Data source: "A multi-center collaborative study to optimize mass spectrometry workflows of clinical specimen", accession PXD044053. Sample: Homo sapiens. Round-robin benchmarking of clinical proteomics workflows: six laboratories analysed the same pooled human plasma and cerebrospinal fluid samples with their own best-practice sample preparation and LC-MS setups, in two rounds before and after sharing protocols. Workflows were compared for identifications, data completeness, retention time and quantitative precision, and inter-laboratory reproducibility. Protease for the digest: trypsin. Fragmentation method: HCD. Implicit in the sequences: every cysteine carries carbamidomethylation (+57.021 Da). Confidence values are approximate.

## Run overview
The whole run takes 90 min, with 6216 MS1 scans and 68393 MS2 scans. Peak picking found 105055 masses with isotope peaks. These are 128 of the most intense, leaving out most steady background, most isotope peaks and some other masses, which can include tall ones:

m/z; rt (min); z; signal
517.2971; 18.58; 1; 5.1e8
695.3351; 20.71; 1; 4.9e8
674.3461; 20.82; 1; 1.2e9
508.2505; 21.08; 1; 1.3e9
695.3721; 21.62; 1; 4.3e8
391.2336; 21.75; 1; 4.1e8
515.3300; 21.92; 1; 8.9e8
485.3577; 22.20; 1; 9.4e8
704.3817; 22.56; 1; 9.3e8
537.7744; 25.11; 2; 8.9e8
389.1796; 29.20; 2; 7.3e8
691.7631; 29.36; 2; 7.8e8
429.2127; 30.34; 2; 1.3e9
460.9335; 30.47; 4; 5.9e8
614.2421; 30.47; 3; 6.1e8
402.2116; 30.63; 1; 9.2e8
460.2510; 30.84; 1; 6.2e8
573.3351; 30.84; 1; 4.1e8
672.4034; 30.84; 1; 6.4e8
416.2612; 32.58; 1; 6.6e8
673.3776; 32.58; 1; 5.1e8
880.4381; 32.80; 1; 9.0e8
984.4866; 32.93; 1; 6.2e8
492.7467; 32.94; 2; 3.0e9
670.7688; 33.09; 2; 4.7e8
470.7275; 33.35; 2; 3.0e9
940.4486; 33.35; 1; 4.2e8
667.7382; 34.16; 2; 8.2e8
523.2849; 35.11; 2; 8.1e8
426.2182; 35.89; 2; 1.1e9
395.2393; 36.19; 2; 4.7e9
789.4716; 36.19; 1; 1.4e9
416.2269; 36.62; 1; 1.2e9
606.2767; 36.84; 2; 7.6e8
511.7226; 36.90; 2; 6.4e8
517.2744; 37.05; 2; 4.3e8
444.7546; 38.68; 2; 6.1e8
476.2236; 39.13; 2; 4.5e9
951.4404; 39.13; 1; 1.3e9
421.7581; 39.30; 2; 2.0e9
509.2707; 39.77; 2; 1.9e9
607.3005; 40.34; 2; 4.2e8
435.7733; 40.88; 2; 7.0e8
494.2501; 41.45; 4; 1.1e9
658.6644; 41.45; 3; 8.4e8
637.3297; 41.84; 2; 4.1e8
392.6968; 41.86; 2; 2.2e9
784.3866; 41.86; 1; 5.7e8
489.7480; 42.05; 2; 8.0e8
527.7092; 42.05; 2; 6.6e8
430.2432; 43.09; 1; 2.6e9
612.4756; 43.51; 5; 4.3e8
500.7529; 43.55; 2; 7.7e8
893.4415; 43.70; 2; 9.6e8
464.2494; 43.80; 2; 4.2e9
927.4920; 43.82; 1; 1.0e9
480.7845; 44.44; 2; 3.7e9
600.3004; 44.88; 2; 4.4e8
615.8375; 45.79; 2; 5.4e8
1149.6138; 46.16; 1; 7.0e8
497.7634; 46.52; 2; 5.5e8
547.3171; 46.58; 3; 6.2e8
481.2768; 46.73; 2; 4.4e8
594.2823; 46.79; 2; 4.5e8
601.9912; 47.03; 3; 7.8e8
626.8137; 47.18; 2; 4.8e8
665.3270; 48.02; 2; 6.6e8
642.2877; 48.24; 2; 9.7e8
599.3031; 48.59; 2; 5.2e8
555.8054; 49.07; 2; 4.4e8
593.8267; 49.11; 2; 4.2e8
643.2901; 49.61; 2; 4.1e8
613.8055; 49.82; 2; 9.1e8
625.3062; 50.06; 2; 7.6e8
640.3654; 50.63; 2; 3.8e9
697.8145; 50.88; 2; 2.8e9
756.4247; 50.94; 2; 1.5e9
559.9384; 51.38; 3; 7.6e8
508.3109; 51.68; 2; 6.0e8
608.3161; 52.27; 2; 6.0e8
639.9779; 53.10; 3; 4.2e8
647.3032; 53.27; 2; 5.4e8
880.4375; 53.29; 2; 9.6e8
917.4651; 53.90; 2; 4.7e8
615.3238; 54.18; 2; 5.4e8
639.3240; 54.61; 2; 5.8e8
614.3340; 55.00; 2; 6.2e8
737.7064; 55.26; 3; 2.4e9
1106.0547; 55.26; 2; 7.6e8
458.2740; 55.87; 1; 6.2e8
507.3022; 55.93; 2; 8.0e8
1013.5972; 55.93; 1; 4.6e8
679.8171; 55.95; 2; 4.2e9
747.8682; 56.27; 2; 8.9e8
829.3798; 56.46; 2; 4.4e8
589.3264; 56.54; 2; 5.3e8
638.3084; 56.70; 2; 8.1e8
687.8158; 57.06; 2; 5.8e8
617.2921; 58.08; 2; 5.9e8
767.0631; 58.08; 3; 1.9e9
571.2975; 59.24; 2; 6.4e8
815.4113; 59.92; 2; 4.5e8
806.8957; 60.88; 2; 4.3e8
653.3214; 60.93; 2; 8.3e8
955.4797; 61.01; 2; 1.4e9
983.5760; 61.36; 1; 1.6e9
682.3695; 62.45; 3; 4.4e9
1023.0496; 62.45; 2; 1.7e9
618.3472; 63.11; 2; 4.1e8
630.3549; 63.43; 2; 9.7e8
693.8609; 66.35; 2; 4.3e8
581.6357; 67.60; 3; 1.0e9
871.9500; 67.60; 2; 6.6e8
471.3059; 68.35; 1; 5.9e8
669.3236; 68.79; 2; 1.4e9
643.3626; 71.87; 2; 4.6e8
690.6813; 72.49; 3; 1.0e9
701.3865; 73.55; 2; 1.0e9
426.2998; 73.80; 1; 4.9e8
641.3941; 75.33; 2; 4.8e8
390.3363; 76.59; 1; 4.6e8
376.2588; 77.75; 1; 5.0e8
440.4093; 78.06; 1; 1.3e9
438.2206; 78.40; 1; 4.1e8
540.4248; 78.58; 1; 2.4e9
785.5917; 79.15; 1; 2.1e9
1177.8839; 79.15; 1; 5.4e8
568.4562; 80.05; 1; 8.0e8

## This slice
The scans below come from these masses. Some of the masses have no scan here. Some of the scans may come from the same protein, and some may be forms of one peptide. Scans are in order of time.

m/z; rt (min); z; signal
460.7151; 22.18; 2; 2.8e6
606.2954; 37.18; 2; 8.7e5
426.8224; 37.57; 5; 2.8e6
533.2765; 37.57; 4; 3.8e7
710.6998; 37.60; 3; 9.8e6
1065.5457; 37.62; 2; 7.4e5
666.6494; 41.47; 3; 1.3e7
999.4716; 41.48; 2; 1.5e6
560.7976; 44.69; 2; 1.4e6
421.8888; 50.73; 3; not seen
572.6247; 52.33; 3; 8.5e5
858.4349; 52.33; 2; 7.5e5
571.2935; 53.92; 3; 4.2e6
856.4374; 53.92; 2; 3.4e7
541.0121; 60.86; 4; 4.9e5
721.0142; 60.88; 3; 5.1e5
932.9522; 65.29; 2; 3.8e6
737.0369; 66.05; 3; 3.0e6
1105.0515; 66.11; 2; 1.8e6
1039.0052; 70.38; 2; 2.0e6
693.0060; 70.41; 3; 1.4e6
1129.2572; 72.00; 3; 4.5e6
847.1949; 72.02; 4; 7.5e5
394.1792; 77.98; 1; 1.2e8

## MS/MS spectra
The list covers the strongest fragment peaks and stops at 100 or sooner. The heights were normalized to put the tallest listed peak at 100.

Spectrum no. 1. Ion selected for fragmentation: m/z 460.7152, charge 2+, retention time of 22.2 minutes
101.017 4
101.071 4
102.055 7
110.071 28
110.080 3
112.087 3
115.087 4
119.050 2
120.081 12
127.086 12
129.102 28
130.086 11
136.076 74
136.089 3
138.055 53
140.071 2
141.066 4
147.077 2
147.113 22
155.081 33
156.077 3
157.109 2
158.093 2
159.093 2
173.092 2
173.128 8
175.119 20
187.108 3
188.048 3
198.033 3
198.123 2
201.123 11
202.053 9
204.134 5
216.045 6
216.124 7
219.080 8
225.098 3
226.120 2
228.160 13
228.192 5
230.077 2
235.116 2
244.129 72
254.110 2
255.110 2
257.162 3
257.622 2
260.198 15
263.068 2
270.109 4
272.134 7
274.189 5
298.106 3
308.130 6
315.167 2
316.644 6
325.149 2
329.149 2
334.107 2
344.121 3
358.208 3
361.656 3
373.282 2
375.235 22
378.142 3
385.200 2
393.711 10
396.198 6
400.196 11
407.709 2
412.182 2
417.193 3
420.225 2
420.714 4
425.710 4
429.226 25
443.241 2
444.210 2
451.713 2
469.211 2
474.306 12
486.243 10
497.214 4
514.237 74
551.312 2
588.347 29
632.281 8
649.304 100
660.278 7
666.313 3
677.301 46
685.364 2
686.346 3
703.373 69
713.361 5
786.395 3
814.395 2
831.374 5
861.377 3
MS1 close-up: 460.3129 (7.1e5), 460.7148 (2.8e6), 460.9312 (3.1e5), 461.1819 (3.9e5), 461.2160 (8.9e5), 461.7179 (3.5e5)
Assigned peaks:
y2 +GA 147.077
y3 +P 244.129
b2 +RD 272.134
b3 +Q 400.196
b4 +N 514.237
b4++ 257.622
b5 +Y 677.301
b7 +PG 831.374
y3-H2O 226.120
b2-NH3 255.110
b4-NH3 497.214
b5-NH3 660.278
a4 486.243
a5 649.304
prec-H2O++ 451.713
immonium Q 101.071
immonium R-NH3 112.087
immonium Y 136.076
Best match: RDQNYPGA (99%)
Source protein: Protease 1 (P15636, Achromobacter lyticus), a common contaminant

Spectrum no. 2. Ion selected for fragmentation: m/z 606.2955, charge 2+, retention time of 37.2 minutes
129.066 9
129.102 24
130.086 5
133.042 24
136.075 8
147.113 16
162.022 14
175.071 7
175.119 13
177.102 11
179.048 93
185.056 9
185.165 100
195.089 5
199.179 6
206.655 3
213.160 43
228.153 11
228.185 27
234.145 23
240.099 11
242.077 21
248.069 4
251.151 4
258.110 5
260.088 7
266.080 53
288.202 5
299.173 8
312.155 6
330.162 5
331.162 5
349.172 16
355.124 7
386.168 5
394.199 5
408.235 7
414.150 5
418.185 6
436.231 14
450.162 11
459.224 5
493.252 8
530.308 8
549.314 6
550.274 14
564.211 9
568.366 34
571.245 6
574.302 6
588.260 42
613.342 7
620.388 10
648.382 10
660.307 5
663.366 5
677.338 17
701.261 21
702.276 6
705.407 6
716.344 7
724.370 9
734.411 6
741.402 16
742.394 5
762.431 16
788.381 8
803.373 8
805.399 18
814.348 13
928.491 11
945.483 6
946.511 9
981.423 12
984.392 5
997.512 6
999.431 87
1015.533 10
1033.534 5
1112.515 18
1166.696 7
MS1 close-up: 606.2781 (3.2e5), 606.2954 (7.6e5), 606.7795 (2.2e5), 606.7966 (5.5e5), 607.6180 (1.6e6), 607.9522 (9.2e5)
Assigned peaks:
y1 +C 179.048
y2 +S 266.080
y4 +PS 450.162
y6 +GG 564.211
y7 +H 701.261
y8 +L 814.348
y10 +GQ 999.431
y11 +L 1112.515
b2 +VL 213.160
b6 648.382
b7 +G 705.407
b8 +G 762.431
b10 +PS 946.511
b11 +S 1033.534
y2-H2O 248.069
y10-H2O 981.423
b10-H2O 928.491
b11-H2O 1015.533
a2 185.165
a6 620.388
int(SS) 175.071
int(HG) 195.089
int(LH) 251.151
int(LGQ) 299.173
int(GQLH) 436.231
immonium C(cam) 133.042
Best match: VLGQLHGGPSSC (99%)
Source protein: Protease 1 (P15636, Achromobacter lyticus), a common contaminant

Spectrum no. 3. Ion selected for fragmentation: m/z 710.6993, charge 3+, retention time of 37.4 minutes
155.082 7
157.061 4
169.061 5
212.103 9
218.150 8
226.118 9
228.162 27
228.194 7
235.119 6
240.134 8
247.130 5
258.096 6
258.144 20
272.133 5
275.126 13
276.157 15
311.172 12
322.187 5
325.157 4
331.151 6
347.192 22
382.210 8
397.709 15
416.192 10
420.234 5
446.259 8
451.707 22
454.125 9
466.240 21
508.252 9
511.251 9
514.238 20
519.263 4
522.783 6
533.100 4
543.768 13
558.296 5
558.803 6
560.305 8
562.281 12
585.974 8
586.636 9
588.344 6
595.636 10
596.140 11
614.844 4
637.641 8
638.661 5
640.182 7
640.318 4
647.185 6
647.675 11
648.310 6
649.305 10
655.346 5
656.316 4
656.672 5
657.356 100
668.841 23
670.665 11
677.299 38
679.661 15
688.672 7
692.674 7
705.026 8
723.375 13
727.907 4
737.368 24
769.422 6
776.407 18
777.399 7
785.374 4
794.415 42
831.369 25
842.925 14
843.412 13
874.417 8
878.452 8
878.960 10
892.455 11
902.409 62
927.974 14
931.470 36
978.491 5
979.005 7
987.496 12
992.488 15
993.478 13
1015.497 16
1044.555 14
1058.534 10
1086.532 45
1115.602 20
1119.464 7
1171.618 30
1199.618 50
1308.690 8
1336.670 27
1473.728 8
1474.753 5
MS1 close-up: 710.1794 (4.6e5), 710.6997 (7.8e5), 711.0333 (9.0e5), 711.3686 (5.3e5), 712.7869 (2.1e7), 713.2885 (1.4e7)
Compared with scan 1, the neutral mass is about 1209.66 Da heavier. The peaks in common include scan 1's b2, b4, b5 and b7.
Assigned peaks:
y2 +EK 276.157
y3 +A 347.192
y4 +V 446.259
y5 +N 560.305
y6 +P 657.356
y7 +H 794.415
y7++ 397.709
y8 +H 931.470
y8++ 466.240
y9 +I 1044.555
y9++ 522.783
y10 +A 1115.602
y10++ 558.296
y11++ +I 614.844
y18++ 987.496
b2 +RD 272.133
b4 +QN 514.238
b5 +Y 677.299
b7 +PG 831.369
b7++ 416.192
b8 +A 902.409
b8++ 451.707
b9 +I 1015.497
b9++ 508.252
b10 +A 1086.532
b10++ 543.768
b11 +I 1199.618
b12 +H 1336.670
b12++ 668.841
b13 +H 1473.728
b13++ 737.368
b15++ +PN 842.925
b16++ +V 892.455
b17++ +A 927.974
b18++ +E 992.488
y2-H2O 258.144
y6-NH3 640.318
y7-H2O 776.407
y7-NH3 777.399
y18-H2O++ 978.491
a5 649.305
a8 874.417
a10 1058.534
a11 1171.618
prec-NH3+++ 705.026
int(PG) 155.082
int(PN) 212.103
int(PGA) 226.118
int(HP) 235.119
int(HH-CO) 247.130
int(HH) 275.126
int(PNV) 311.172
int(AIH) 322.187
int(PNVA) 382.210
int(PNVAE) 511.251
y10++ 13C 558.803
Best match: RDQNYPGAIAIHHPNVAEK (99%)
Source protein: Protease 1 (P15636, Achromobacter lyticus), a common contaminant

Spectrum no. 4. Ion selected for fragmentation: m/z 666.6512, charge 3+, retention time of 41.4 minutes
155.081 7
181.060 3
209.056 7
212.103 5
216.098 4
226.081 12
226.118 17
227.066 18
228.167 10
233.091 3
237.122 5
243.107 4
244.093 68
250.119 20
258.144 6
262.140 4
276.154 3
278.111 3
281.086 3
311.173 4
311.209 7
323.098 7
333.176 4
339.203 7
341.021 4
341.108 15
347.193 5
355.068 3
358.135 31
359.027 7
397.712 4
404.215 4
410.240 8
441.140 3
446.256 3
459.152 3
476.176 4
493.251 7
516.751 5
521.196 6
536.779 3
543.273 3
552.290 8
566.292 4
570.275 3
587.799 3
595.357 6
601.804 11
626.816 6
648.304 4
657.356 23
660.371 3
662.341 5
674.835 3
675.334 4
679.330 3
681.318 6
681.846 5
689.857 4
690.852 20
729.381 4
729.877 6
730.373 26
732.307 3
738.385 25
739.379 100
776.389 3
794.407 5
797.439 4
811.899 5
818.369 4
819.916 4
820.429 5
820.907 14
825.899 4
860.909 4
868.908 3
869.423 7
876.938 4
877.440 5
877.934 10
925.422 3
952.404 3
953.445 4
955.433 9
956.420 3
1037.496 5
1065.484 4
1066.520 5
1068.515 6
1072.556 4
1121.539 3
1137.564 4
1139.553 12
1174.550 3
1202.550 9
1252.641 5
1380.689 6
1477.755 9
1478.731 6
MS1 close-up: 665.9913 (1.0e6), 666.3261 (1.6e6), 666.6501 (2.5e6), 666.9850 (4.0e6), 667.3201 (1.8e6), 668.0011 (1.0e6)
Assigned peaks: no ion series assigned
Best match: no reliable match

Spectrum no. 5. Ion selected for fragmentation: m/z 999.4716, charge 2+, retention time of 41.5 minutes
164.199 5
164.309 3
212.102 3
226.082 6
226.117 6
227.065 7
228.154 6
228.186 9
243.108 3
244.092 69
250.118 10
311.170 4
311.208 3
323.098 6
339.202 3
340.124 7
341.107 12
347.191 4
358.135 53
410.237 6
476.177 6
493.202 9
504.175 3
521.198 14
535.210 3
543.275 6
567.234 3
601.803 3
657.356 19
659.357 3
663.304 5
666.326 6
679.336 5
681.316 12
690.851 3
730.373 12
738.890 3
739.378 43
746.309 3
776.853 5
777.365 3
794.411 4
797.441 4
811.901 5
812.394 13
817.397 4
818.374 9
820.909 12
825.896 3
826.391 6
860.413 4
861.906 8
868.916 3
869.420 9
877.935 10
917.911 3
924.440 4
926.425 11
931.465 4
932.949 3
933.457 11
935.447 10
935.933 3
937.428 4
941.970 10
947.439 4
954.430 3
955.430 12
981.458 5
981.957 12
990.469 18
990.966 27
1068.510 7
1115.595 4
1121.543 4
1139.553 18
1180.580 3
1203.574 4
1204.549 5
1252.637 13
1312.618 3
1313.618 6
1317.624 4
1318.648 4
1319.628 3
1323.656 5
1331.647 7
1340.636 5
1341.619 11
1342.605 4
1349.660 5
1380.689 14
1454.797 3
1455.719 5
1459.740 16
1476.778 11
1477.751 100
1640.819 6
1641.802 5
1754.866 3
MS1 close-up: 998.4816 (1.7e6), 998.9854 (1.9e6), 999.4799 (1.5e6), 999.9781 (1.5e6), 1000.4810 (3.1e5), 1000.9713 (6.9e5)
Assigned peaks: no ion series assigned
Best match: not identified

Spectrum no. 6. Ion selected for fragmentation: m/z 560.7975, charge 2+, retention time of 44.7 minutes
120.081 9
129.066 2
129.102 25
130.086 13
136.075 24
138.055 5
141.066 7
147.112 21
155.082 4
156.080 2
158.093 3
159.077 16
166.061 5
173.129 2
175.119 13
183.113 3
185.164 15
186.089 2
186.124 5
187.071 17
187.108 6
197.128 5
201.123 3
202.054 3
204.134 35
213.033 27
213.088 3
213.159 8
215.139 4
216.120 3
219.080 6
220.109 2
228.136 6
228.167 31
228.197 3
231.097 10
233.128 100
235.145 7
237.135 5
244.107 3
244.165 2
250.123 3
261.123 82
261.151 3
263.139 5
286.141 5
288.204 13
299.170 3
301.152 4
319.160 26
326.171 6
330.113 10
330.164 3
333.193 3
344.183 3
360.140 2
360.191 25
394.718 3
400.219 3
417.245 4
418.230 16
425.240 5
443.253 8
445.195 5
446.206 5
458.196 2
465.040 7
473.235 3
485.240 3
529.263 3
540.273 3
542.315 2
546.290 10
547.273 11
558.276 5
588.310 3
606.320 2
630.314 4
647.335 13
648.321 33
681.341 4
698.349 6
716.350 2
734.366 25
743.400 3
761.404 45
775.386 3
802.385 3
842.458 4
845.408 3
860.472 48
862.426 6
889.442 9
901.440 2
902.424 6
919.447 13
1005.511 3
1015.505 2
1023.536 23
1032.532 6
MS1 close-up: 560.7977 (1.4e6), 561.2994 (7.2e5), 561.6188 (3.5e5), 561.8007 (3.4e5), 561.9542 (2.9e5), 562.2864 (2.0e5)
Assigned peaks:
y1 +K 147.112
y2 +G 204.134
y3 +D 319.160
y4 +V 418.230
y5 +E 547.273
y6 +T 648.321
y7 +L 761.404
y8 +V 860.472
y9 +Y 1023.536
b2 +PY 261.123
b3 +V 360.191
y1-H2O 129.102
y1-NH3 130.086
y2-H2O 186.124
y2-NH3 187.108
y3-H2O 301.152
y4-H2O 400.219
y5-H2O 529.263
y6-H2O 630.314
y7-H2O 743.400
y8-H2O 842.458
a2 233.128
int(VL-CO) 185.164
int(LT-H2O) 197.128
int(TE-H2O) 213.088
int(VL) 213.159
int(LT) 215.139
int(TE) 231.097
int(YV-CO) 235.145
int(YV) 263.139
int(LTE-H2O) 326.171
int(TEV) 330.164
int(LTE) 344.183
int(VLTE) 443.253
int(TEVD) 445.195
immonium Y 136.075
Best match: PYVLTEVDGK (99%)
Source protein: Beta-Ala-His dipeptidase (CNDP1, Q96KN2)

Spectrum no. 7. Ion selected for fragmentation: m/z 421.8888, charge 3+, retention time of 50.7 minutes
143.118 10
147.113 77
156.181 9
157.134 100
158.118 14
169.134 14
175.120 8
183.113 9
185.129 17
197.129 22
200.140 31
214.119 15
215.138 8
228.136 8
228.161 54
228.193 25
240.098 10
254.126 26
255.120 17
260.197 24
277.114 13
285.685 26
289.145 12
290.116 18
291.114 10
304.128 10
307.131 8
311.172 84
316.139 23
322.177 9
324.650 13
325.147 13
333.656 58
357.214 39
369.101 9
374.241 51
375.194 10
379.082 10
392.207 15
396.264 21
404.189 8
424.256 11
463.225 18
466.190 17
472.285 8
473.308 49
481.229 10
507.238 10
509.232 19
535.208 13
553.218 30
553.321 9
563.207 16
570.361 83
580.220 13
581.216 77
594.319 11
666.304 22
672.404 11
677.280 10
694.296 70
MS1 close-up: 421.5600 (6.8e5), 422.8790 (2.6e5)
Assigned peaks:
y1 +K 147.113
y2 +I 260.197
y3 +N 374.241
y4 +V 473.308
y5 +P 570.361
y5++ 285.685
b2 +AL 185.129
b4 +E[+23.9581]Q 466.190
b5 +D 581.216
b6 +L 694.296
y3-NH3 357.214
b5-H2O 563.207
b6-NH3 677.280
a2 157.134
a5 553.218
a6 666.304
int(PV-CO) 169.134
int(PV) 197.129
int(NI-CO) 200.140
int(VN) 214.119
int(NI) 228.136
int(PVN) 311.172
int(LPVN) 424.256
Best match: ALEQDLPVNIK plus an aluminium ion in place of three protons (+23.958 Da), site not determined (90%)
Source protein: Beta-Ala-His dipeptidase (CNDP1, Q96KN2)

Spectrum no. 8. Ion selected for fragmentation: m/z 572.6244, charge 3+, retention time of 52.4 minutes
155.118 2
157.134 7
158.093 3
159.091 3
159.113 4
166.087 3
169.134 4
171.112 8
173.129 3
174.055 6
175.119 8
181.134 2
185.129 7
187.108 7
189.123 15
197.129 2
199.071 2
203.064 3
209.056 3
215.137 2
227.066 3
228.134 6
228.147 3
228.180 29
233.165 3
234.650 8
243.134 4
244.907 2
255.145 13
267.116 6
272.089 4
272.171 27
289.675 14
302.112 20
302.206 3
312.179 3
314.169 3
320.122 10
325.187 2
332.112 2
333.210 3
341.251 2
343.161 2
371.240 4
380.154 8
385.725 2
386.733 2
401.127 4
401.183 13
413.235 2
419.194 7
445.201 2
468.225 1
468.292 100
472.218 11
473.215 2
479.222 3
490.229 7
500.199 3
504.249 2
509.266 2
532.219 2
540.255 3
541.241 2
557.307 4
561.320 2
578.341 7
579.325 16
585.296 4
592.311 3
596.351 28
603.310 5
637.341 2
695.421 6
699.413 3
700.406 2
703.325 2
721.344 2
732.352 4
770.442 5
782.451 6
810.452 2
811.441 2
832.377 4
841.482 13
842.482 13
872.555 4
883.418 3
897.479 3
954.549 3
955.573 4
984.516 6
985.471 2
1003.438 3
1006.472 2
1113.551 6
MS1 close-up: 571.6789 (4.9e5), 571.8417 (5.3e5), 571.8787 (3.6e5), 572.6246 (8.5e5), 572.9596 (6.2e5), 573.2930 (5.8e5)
Assigned peaks:
y1 +R 175.119
y2 +P 272.171
y3 +V 371.240
y4 +P 468.292
y4++ 234.650
y5 +Q 596.351
y6 +V 695.421
y7 +S 782.451
y8 +D 897.479
y9 +S 984.516
y10 +E 1113.551
b2 +EW[+3.9949] 320.122
b3 +V 419.194
b4 +A 490.229
b5 +I 603.310
b6 +E 732.352
y1-NH3 158.093
y2-NH3 255.145
y5-NH3 579.325
b2-H2O 302.112
b3-H2O 401.183
b4-H2O 472.218
b5-H2O 585.296
b9-H2O 1003.438
int(AI-CO) 157.134
int(SV-CO) 159.113
int(PV-CO) 169.134
int(VA) 171.112
int(AI) 185.129
int(SV) 187.108
int(PV) 197.129
int(SD) 203.064
int(IE-CO) 215.137
int(VQ) 228.134
int(IE) 243.134
int(AIE) 314.169
int(VQP) 325.187
immonium W 159.091
Best match: EW[+3.9949]VAIESDSVQPVPR (90%)
Source protein: Beta-Ala-His dipeptidase (CNDP1, Q96KN2)

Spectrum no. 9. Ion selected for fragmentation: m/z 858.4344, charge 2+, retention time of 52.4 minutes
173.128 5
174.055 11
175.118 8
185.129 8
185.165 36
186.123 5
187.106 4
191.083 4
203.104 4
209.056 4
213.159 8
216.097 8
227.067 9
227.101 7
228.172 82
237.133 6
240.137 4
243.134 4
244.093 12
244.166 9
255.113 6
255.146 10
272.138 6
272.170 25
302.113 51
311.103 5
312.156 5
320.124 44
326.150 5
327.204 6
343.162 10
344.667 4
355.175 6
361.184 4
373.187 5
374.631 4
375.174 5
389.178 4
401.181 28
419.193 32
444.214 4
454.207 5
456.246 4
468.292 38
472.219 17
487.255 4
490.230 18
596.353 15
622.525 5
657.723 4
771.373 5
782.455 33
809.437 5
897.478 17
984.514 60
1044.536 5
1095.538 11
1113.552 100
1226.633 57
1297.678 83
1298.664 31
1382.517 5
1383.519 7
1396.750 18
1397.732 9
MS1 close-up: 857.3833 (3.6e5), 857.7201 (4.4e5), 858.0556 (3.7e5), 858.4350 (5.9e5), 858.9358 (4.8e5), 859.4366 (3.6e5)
Same neutral mass as scan 8, in a different charge state and at about the same time. Recurring here: that scan's y1, y2, y4, y5, y7, y8, y9 and y10.
Assigned peaks:
y1 +R 175.118
y2 +P 272.170
y4 +PV 468.292
y5 +Q 596.353
y7 +SV 782.455
y8 +D 897.478
y9 +S 984.514
y10 +E 1113.552
y11 +I 1226.633
y12 +A 1297.678
y13 +V 1396.750
b2 +EW[+3.9949] 320.124
b3 +V 419.193
b4 +A 490.230
y2-NH3 255.146
y10-H2O 1095.538
b2-H2O 302.113
b3-H2O 401.181
b4-H2O 472.219
int(AI) 185.129
int(SV) 187.106
int(IE) 243.134
int(W[+3.9949]VA) 361.184
Best match: EW[+3.9949]VAIESDSVQPVPR (90%)
Source protein: Beta-Ala-His dipeptidase (CNDP1, Q96KN2)

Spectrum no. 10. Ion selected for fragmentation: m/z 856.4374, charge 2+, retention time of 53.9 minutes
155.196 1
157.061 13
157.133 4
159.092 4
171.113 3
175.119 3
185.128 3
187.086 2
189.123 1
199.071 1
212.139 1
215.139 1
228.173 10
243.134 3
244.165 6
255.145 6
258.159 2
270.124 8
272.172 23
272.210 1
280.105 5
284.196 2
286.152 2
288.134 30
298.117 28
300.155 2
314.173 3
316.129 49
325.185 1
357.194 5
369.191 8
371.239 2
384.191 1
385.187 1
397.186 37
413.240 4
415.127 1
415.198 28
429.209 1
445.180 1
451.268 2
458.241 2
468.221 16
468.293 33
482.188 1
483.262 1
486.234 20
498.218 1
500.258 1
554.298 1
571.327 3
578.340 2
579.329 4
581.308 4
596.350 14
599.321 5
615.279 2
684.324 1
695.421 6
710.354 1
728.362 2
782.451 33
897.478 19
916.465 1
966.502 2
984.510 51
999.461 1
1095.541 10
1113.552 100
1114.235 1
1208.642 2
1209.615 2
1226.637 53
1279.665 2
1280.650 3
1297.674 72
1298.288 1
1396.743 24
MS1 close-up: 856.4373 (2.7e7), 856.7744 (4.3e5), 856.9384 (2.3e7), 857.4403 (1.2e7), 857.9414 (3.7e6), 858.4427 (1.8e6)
Against scan 8, the neutral mass is about 3.99 Da lighter. Shared peaks include scan 8's y3, y4, y5, y6, y7, y8, y9 and y10. Moved by the same mass: that scan's b2 to 316.129, b3 to 415.198, b4 to 486.234, b5 to 599.321, b6 to 728.362.
Assigned peaks:
y1 +R 175.119
y2 +P 272.172
y3 +V 371.239
y4 +P 468.293
y5 +Q 596.350
y6 +V 695.421
y7 +S 782.451
y8 +D 897.478
y9 +S 984.510
y10 +E 1113.552
y11 +I 1226.637
y12 +A 1297.674
y13 +V 1396.743
b2 +EW 316.129
b3 +V 415.198
b4 +A 486.234
b5 +I 599.321
b6 +E 728.362
y2-NH3 255.145
y4-NH3 451.268
y5-NH3 579.329
y9-H2O 966.502
y10-H2O 1095.541
y11-NH3 1209.615
y12-H2O 1279.665
y12-NH3 1280.650
b2-H2O 298.117
b3-H2O 397.186
b4-H2O 468.221
b5-H2O 581.308
b6-H2O 710.354
a2 288.134
a4 458.241
a5 571.327
int(AI-CO) 157.133
int(VA) 171.113
int(AI) 185.128
int(IE-CO) 215.139
int(IE) 243.134
int(VAI) 284.196
int(AIE) 314.173
int(VQP) 325.185
int(WVA) 357.194
int(VAIE) 413.240
immonium W 159.092
Best match: EWVAIESDSVQPVPR (99%)
Source protein: Beta-Ala-His dipeptidase (CNDP1, Q96KN2)

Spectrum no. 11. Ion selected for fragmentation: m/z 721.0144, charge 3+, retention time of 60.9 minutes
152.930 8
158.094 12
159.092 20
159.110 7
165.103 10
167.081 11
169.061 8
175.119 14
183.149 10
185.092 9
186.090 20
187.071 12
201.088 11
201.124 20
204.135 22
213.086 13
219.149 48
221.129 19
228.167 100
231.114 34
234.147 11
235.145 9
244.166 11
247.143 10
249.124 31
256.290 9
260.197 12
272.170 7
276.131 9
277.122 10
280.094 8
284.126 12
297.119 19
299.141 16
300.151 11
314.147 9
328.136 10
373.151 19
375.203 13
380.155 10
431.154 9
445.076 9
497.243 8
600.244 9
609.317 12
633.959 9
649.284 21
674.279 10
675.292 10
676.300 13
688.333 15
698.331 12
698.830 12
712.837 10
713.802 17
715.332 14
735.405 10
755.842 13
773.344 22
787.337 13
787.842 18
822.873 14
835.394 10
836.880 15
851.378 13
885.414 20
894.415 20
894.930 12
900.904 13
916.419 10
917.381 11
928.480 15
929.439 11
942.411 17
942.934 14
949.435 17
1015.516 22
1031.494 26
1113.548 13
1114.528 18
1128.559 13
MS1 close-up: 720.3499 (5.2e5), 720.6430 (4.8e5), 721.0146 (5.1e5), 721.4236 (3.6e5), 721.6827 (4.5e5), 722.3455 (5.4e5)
Assigned peaks:
y2 +LK 260.197
y11++ 698.331
y12++ +D 755.842
y16++ 1031.494
b2 +VF 247.143
b3 +Q 375.203
b10++ 649.284
b11++ +E 713.802
b12++ +F 787.337
b13++ +V 836.880
b14++ +Q 900.904
y14-NH3++ 885.414
y15-NH3++ 949.435
b15-H2O++ 942.411
a2 219.149
prec-NH3+++ 715.332
y11++ 13C 698.830
b12++ 13C 787.842
Best match: VFQYIDLHQDEFVQTLK, carrying a calcium ion in place of two protons (+37.947 Da) at an undetermined site (90%)
Source protein: Beta-Ala-His dipeptidase (CNDP1, Q96KN2)

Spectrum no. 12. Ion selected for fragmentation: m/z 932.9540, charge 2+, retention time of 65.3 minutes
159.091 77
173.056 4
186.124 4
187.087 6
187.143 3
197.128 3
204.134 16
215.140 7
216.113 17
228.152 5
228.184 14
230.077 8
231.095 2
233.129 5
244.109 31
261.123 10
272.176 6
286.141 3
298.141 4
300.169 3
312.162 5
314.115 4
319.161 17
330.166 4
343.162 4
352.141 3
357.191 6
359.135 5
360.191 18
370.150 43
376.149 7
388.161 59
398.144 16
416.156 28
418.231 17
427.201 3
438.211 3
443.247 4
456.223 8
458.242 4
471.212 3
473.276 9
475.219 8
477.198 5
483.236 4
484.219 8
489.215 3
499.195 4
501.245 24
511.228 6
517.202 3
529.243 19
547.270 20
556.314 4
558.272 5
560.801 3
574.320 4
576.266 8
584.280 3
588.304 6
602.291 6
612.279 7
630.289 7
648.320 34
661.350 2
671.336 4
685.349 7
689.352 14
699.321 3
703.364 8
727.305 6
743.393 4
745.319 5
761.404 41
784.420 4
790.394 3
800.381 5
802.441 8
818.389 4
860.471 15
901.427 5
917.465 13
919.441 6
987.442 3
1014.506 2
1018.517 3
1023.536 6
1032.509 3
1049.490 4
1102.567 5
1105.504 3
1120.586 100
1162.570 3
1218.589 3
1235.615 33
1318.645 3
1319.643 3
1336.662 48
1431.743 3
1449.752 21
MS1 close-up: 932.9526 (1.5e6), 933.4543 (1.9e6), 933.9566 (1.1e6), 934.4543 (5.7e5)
Compared with scan 6, the neutral mass is about 744.31 Da heavier. The peaks in common include that scan's y2, y3, y4, y5, y6, y7, y8 and y9.
Assigned peaks:
y2 +GK 204.134
y3 +D 319.161
y4 +V 418.231
y5 +E 547.270
y6 +T 648.320
y7 +L 761.404
y8 +V 860.471
y9 +Y 1023.536
y10 +P 1120.586
y10++ 560.801
y11 +D 1235.615
y12 +T 1336.662
y13 +L 1449.752
b2 +GD 173.056
b3 +G 230.077
b4 +W 416.156
b5 +L 529.243
b6 +T 630.289
b7 +D 745.319
y2-H2O 186.124
y7-H2O 743.393
y10-H2O 1102.567
y11-NH3 1218.589
y12-NH3 1319.643
y13-H2O 1431.743
b4-H2O 398.144
b5-H2O 511.228
b6-H2O 612.279
b7-H2O 727.305
a4 388.161
a5 501.245
a6 602.291
int(LT-CO) 187.143
int(LT-H2O) 197.128
int(LT) 215.140
int(GW-CO) 216.113
int(TE) 231.095
int(PY-CO) 233.129
int(GW) 244.109
int(PY) 261.123
int(WL-CO) 272.176
int(WL) 300.169
int(LTD) 330.166
int(GWL) 357.191
int(DGW) 359.135
int(PYV) 360.191
int(DPY) 376.149
int(VLTE) 443.247
int(GWLT) 458.242
int(PYVL) 473.276
int(DPYV) 475.219
int(TDPY) 477.198
int(PYVLT) 574.320
int(PYVLTE) 703.364
immonium W 159.091
Best match: GDGWLTDPYVLTEVDGK (99%)
Source protein: Beta-Ala-His dipeptidase (CNDP1, Q96KN2)

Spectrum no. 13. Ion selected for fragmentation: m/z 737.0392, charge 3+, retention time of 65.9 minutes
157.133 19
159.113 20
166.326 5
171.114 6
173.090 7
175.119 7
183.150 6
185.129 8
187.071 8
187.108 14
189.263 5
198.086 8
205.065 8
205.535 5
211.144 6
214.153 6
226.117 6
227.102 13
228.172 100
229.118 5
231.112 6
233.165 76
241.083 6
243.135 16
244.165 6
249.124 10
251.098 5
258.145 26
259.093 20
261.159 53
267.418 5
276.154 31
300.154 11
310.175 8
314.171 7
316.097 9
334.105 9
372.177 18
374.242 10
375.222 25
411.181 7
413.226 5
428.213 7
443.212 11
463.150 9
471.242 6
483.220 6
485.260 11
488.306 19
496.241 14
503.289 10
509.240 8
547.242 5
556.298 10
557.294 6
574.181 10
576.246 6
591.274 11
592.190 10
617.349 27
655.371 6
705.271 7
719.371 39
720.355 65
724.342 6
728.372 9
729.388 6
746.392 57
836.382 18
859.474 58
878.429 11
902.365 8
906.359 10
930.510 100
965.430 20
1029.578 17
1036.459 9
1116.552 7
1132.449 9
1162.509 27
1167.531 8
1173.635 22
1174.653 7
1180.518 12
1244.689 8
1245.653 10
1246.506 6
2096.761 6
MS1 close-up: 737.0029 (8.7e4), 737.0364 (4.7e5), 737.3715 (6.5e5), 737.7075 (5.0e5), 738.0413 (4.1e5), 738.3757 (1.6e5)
Assigned peaks:
y2 +EK 276.154
y3 +V 375.222
y4 +L 488.306
y5 +E 617.349
y6 +E 746.392
y7 +L 859.474
y8 +A 930.510
y9 +V 1029.578
y11 +GS 1173.635
b2 +FI 261.159
b3 +I 374.242
b4 +E 503.289
b7 +GM[+15.9949]E 836.382
b8 +E 965.430
b9 +A 1036.459
b11 +GS 1180.518
y2-H2O 258.145
y6-H2O 728.372
b11-H2O 1162.509
a2 233.165
int(AL-CO) 157.133
int(SV-CO) 159.113
int(VA) 171.114
int(AL) 185.129
int(EG) 187.071
int(SV) 187.108
int(GM[+15.9949]) 205.065
int(VE) 229.118
int(EE-H2O) 241.083
int(IE) 243.135
int(EE) 259.093
int(IEG) 300.154
int(ALE) 314.171
int(EGM[+15.9949]-H2O) 316.097
int(EGM[+15.9949]) 334.105
int(LEE) 372.177
int(ALEE) 443.212
int(EGM[+15.9949]E) 463.150
int(EELV) 471.242
int(LEEL) 485.260
Best match: FIIEGM[+15.9949]EEAGSVALEELVEK (99%)
Source protein: Beta-Ala-His dipeptidase (CNDP1, Q96KN2)

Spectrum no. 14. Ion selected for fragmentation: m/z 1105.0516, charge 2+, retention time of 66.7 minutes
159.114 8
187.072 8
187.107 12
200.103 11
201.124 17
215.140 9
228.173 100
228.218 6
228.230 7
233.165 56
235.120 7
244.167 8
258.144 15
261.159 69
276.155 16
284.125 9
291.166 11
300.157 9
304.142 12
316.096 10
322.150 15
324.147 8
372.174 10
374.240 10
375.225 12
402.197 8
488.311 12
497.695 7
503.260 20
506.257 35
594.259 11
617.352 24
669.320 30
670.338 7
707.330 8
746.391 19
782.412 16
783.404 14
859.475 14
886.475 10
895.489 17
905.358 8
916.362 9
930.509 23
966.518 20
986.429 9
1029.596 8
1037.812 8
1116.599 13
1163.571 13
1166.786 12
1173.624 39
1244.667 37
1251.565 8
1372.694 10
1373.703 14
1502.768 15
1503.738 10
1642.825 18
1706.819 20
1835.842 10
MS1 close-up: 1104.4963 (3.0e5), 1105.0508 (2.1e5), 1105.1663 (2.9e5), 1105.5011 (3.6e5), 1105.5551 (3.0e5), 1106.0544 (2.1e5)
The same neutral mass as scan 13, at another charge. Shared peaks include scan 13's y3, y4, y5, y6, y7, y8, y9 and y11.
Assigned peaks:
y2 +EK 276.155
y3 +V 375.225
y4 +L 488.311
y5 +E 617.352
y6 +E 746.391
y7 +L 859.475
y8 +A 930.509
y9 +V 1029.596
y10 +S 1116.599
y11 +G 1173.624
y12 +A 1244.667
y13 +E 1373.703
y14 +E 1502.768
y16 +GM[+15.9949] 1706.819
y17 +E 1835.842
b2 +FI 261.159
b3 +I 374.240
b6 +EGM[+15.9949] 707.330
y2-H2O 258.144
a2 233.165
int(SV-CO) 159.114
int(EG) 187.072
int(SV) 187.107
int(IEG) 300.157
int(LEE) 372.174
Best match: FIIEGM[+15.9949]EEAGSVALEELVEK (99%)
Source protein: Beta-Ala-His dipeptidase (CNDP1, Q96KN2)

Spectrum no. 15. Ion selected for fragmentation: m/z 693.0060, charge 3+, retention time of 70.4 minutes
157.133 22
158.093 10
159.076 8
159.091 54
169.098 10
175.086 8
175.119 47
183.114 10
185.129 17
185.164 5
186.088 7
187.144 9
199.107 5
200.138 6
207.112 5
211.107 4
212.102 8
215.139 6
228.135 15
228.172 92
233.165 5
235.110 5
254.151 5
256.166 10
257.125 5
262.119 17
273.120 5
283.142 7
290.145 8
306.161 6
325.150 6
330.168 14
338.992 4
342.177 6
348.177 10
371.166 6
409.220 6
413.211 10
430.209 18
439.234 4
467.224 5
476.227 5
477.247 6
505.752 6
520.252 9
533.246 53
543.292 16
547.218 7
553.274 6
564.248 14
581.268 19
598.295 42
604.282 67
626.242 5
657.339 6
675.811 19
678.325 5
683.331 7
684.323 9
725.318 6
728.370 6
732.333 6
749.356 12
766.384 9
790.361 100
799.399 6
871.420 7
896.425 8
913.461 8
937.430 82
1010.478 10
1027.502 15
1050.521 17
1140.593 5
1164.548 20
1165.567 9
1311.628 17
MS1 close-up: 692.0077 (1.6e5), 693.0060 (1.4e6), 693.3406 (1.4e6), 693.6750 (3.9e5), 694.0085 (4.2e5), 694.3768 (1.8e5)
Assigned peaks:
y1 +R 175.119
y2 +D 290.145
y3 +W 476.227
y4 +G 533.246
y5 +A 604.282
y6 +W 790.361
y7 +F 937.430
y8 +L 1050.521
y9 +N 1164.548
y10 +F 1311.628
b2 +LN 228.135
b3 +N 342.177
b4 +A 413.211
b6 +AN 598.295
b8 +PA 766.384
b9 +F 913.461
b10 +N 1027.502
b11 +L 1140.593
y1-NH3 158.093
y2-NH3 273.120
y11-NH3++ 683.331
b2-NH3 211.107
b3-NH3 325.150
b5-NH3 467.224
b6-NH3 581.268
b7-NH3 678.325
b8-NH3 749.356
b9-NH3 896.425
b10-NH3 1010.478
a2 200.138
int(PA) 169.098
int(NA) 186.088
int(NP) 212.102
int(NAA) 257.125
int(FN) 262.119
int(ANP) 283.142
int(NNAA) 371.166
int(NPAF) 430.209
int(PAFNL) 543.292
immonium W 159.091
Best match: LNNAANPAFNLFWAGWDR (99%)
Source protein: Protease 1 (P15636, Achromobacter lyticus), a common contaminant

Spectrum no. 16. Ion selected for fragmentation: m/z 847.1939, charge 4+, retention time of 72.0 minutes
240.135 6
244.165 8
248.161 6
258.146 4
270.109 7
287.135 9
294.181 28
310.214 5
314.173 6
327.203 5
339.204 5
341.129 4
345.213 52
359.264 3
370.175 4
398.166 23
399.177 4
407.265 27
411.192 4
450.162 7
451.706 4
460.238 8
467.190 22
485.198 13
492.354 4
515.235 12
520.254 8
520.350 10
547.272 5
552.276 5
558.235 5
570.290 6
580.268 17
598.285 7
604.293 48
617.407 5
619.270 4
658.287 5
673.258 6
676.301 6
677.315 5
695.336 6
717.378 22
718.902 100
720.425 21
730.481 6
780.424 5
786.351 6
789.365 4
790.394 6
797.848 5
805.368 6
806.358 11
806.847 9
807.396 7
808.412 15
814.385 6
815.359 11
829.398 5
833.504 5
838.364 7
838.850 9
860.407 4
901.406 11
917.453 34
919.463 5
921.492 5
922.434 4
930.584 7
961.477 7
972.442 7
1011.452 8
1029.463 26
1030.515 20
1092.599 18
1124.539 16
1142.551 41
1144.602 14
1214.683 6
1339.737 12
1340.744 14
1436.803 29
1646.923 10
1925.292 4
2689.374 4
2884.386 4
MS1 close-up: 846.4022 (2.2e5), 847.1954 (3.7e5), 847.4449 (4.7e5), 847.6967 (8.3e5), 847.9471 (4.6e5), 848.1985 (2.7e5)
Assigned peaks:
y2 +TK 248.161
y3 +P 345.213
y4 +D 460.238
y5 +S 547.272
y6 +G 604.293
y7 +L 717.378
y9 +AE 917.453
y13 1339.737
y14 +P 1436.803
y14++ 718.902
y16 +PI 1646.923
b3 +VAS 258.146
b6 +VDM[+15.9949] 619.270
b7 +G 676.301
b9 +PQ 901.406
b10 +Q 1029.463
b11 +L 1142.551
y3-H2O 327.203
y8-NH3 829.398
b3-H2O 240.135
b4-H2O 339.204
b7-H2O 658.287
b10-H2O 1011.452
b11-H2O 1124.539
int(PDG) 270.109
int(PPV) 294.181
int(PVI) 310.214
int(LAE) 314.173
int(PDGQ) 398.166
int(IPPV) 407.265
int(PDGQS) 485.198
int(PPVIL) 520.350
int(PDGQSL) 598.285
y13 13C 1340.744
Best match: VASVDM[+15.9949]GPQQLPDGQSLPIPPVILAELGSDPTK (99%)
Source protein: Beta-Ala-His dipeptidase (CNDP1, Q96KN2)

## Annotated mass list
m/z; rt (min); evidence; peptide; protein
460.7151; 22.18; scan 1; RDQNYPGA; Protease 1 (P15636) of Achromobacter lyticus, a contaminant
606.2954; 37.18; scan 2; VLGQLHGGPSSC; Protease 1 (P15636) of Achromobacter lyticus, a contaminant
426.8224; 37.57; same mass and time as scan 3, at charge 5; RDQNYPGAIAIHHPNVAEK; Protease 1 (P15636) of Achromobacter lyticus, a contaminant
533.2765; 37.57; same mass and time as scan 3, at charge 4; RDQNYPGAIAIHHPNVAEK; Protease 1 (P15636) of Achromobacter lyticus, a contaminant
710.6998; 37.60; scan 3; RDQNYPGAIAIHHPNVAEK; Protease 1 (P15636) of Achromobacter lyticus, a contaminant
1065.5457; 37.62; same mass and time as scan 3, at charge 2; RDQNYPGAIAIHHPNVAEK; Protease 1 (P15636) of Achromobacter lyticus, a contaminant
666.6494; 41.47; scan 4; no label; -
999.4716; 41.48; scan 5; no label; -
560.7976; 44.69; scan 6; PYVLTEVDGK; CNDP1
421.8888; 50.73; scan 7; ALEQDLPVNIK with an aluminium ion in place of three protons (+23.958 Da); the site is not settled; CNDP1
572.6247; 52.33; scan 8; EW[+3.9949]VAIESDSVQPVPR; CNDP1
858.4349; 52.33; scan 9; EW[+3.9949]VAIESDSVQPVPR; CNDP1
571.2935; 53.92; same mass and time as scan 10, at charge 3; EWVAIESDSVQPVPR; CNDP1
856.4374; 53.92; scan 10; EWVAIESDSVQPVPR; CNDP1
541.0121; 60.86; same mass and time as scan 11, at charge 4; VFQYIDLHQDEFVQTLK plus a calcium ion in place of two protons (+37.947 Da), site not determined; CNDP1
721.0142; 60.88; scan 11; VFQYIDLHQDEFVQTLK with a calcium ion in place of two protons (+37.947 Da) (unlocalised); CNDP1
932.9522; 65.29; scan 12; GDGWLTDPYVLTEVDGK; CNDP1
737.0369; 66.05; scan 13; FIIEGM[+15.9949]EEAGSVALEELVEK; CNDP1
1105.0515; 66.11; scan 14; FIIEGM[+15.9949]EEAGSVALEELVEK; CNDP1
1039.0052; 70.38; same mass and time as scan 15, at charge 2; LNNAANPAFNLFWAGWDR; Protease 1 (P15636) of Achromobacter lyticus, a contaminant
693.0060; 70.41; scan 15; LNNAANPAFNLFWAGWDR; Protease 1 (P15636) of Achromobacter lyticus, a contaminant
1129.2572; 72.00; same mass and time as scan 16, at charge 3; VASVDM[+15.9949]GPQQLPDGQSLPIPPVILAELGSDPTK; CNDP1
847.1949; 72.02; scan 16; VASVDM[+15.9949]GPQQLPDGQSLPIPPVILAELGSDPTK; CNDP1
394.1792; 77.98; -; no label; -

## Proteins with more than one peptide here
- Scans 1, 2, 3 and 15: 4 peptides of Protease 1 (P15636, Achromobacter lyticus), a common contaminant. These scans cover residues 324-360 and 410-421 of its 653 residues.
- Scans 6, 7, 8, 9, 10, 11, 12, 13, 14 and 16: 7 peptides of Beta-Ala-His dipeptidase (CNDP1, Q96KN2). These scans cover residues 38-69, 92-124, 141-157 and 182-212 of its 507 residues.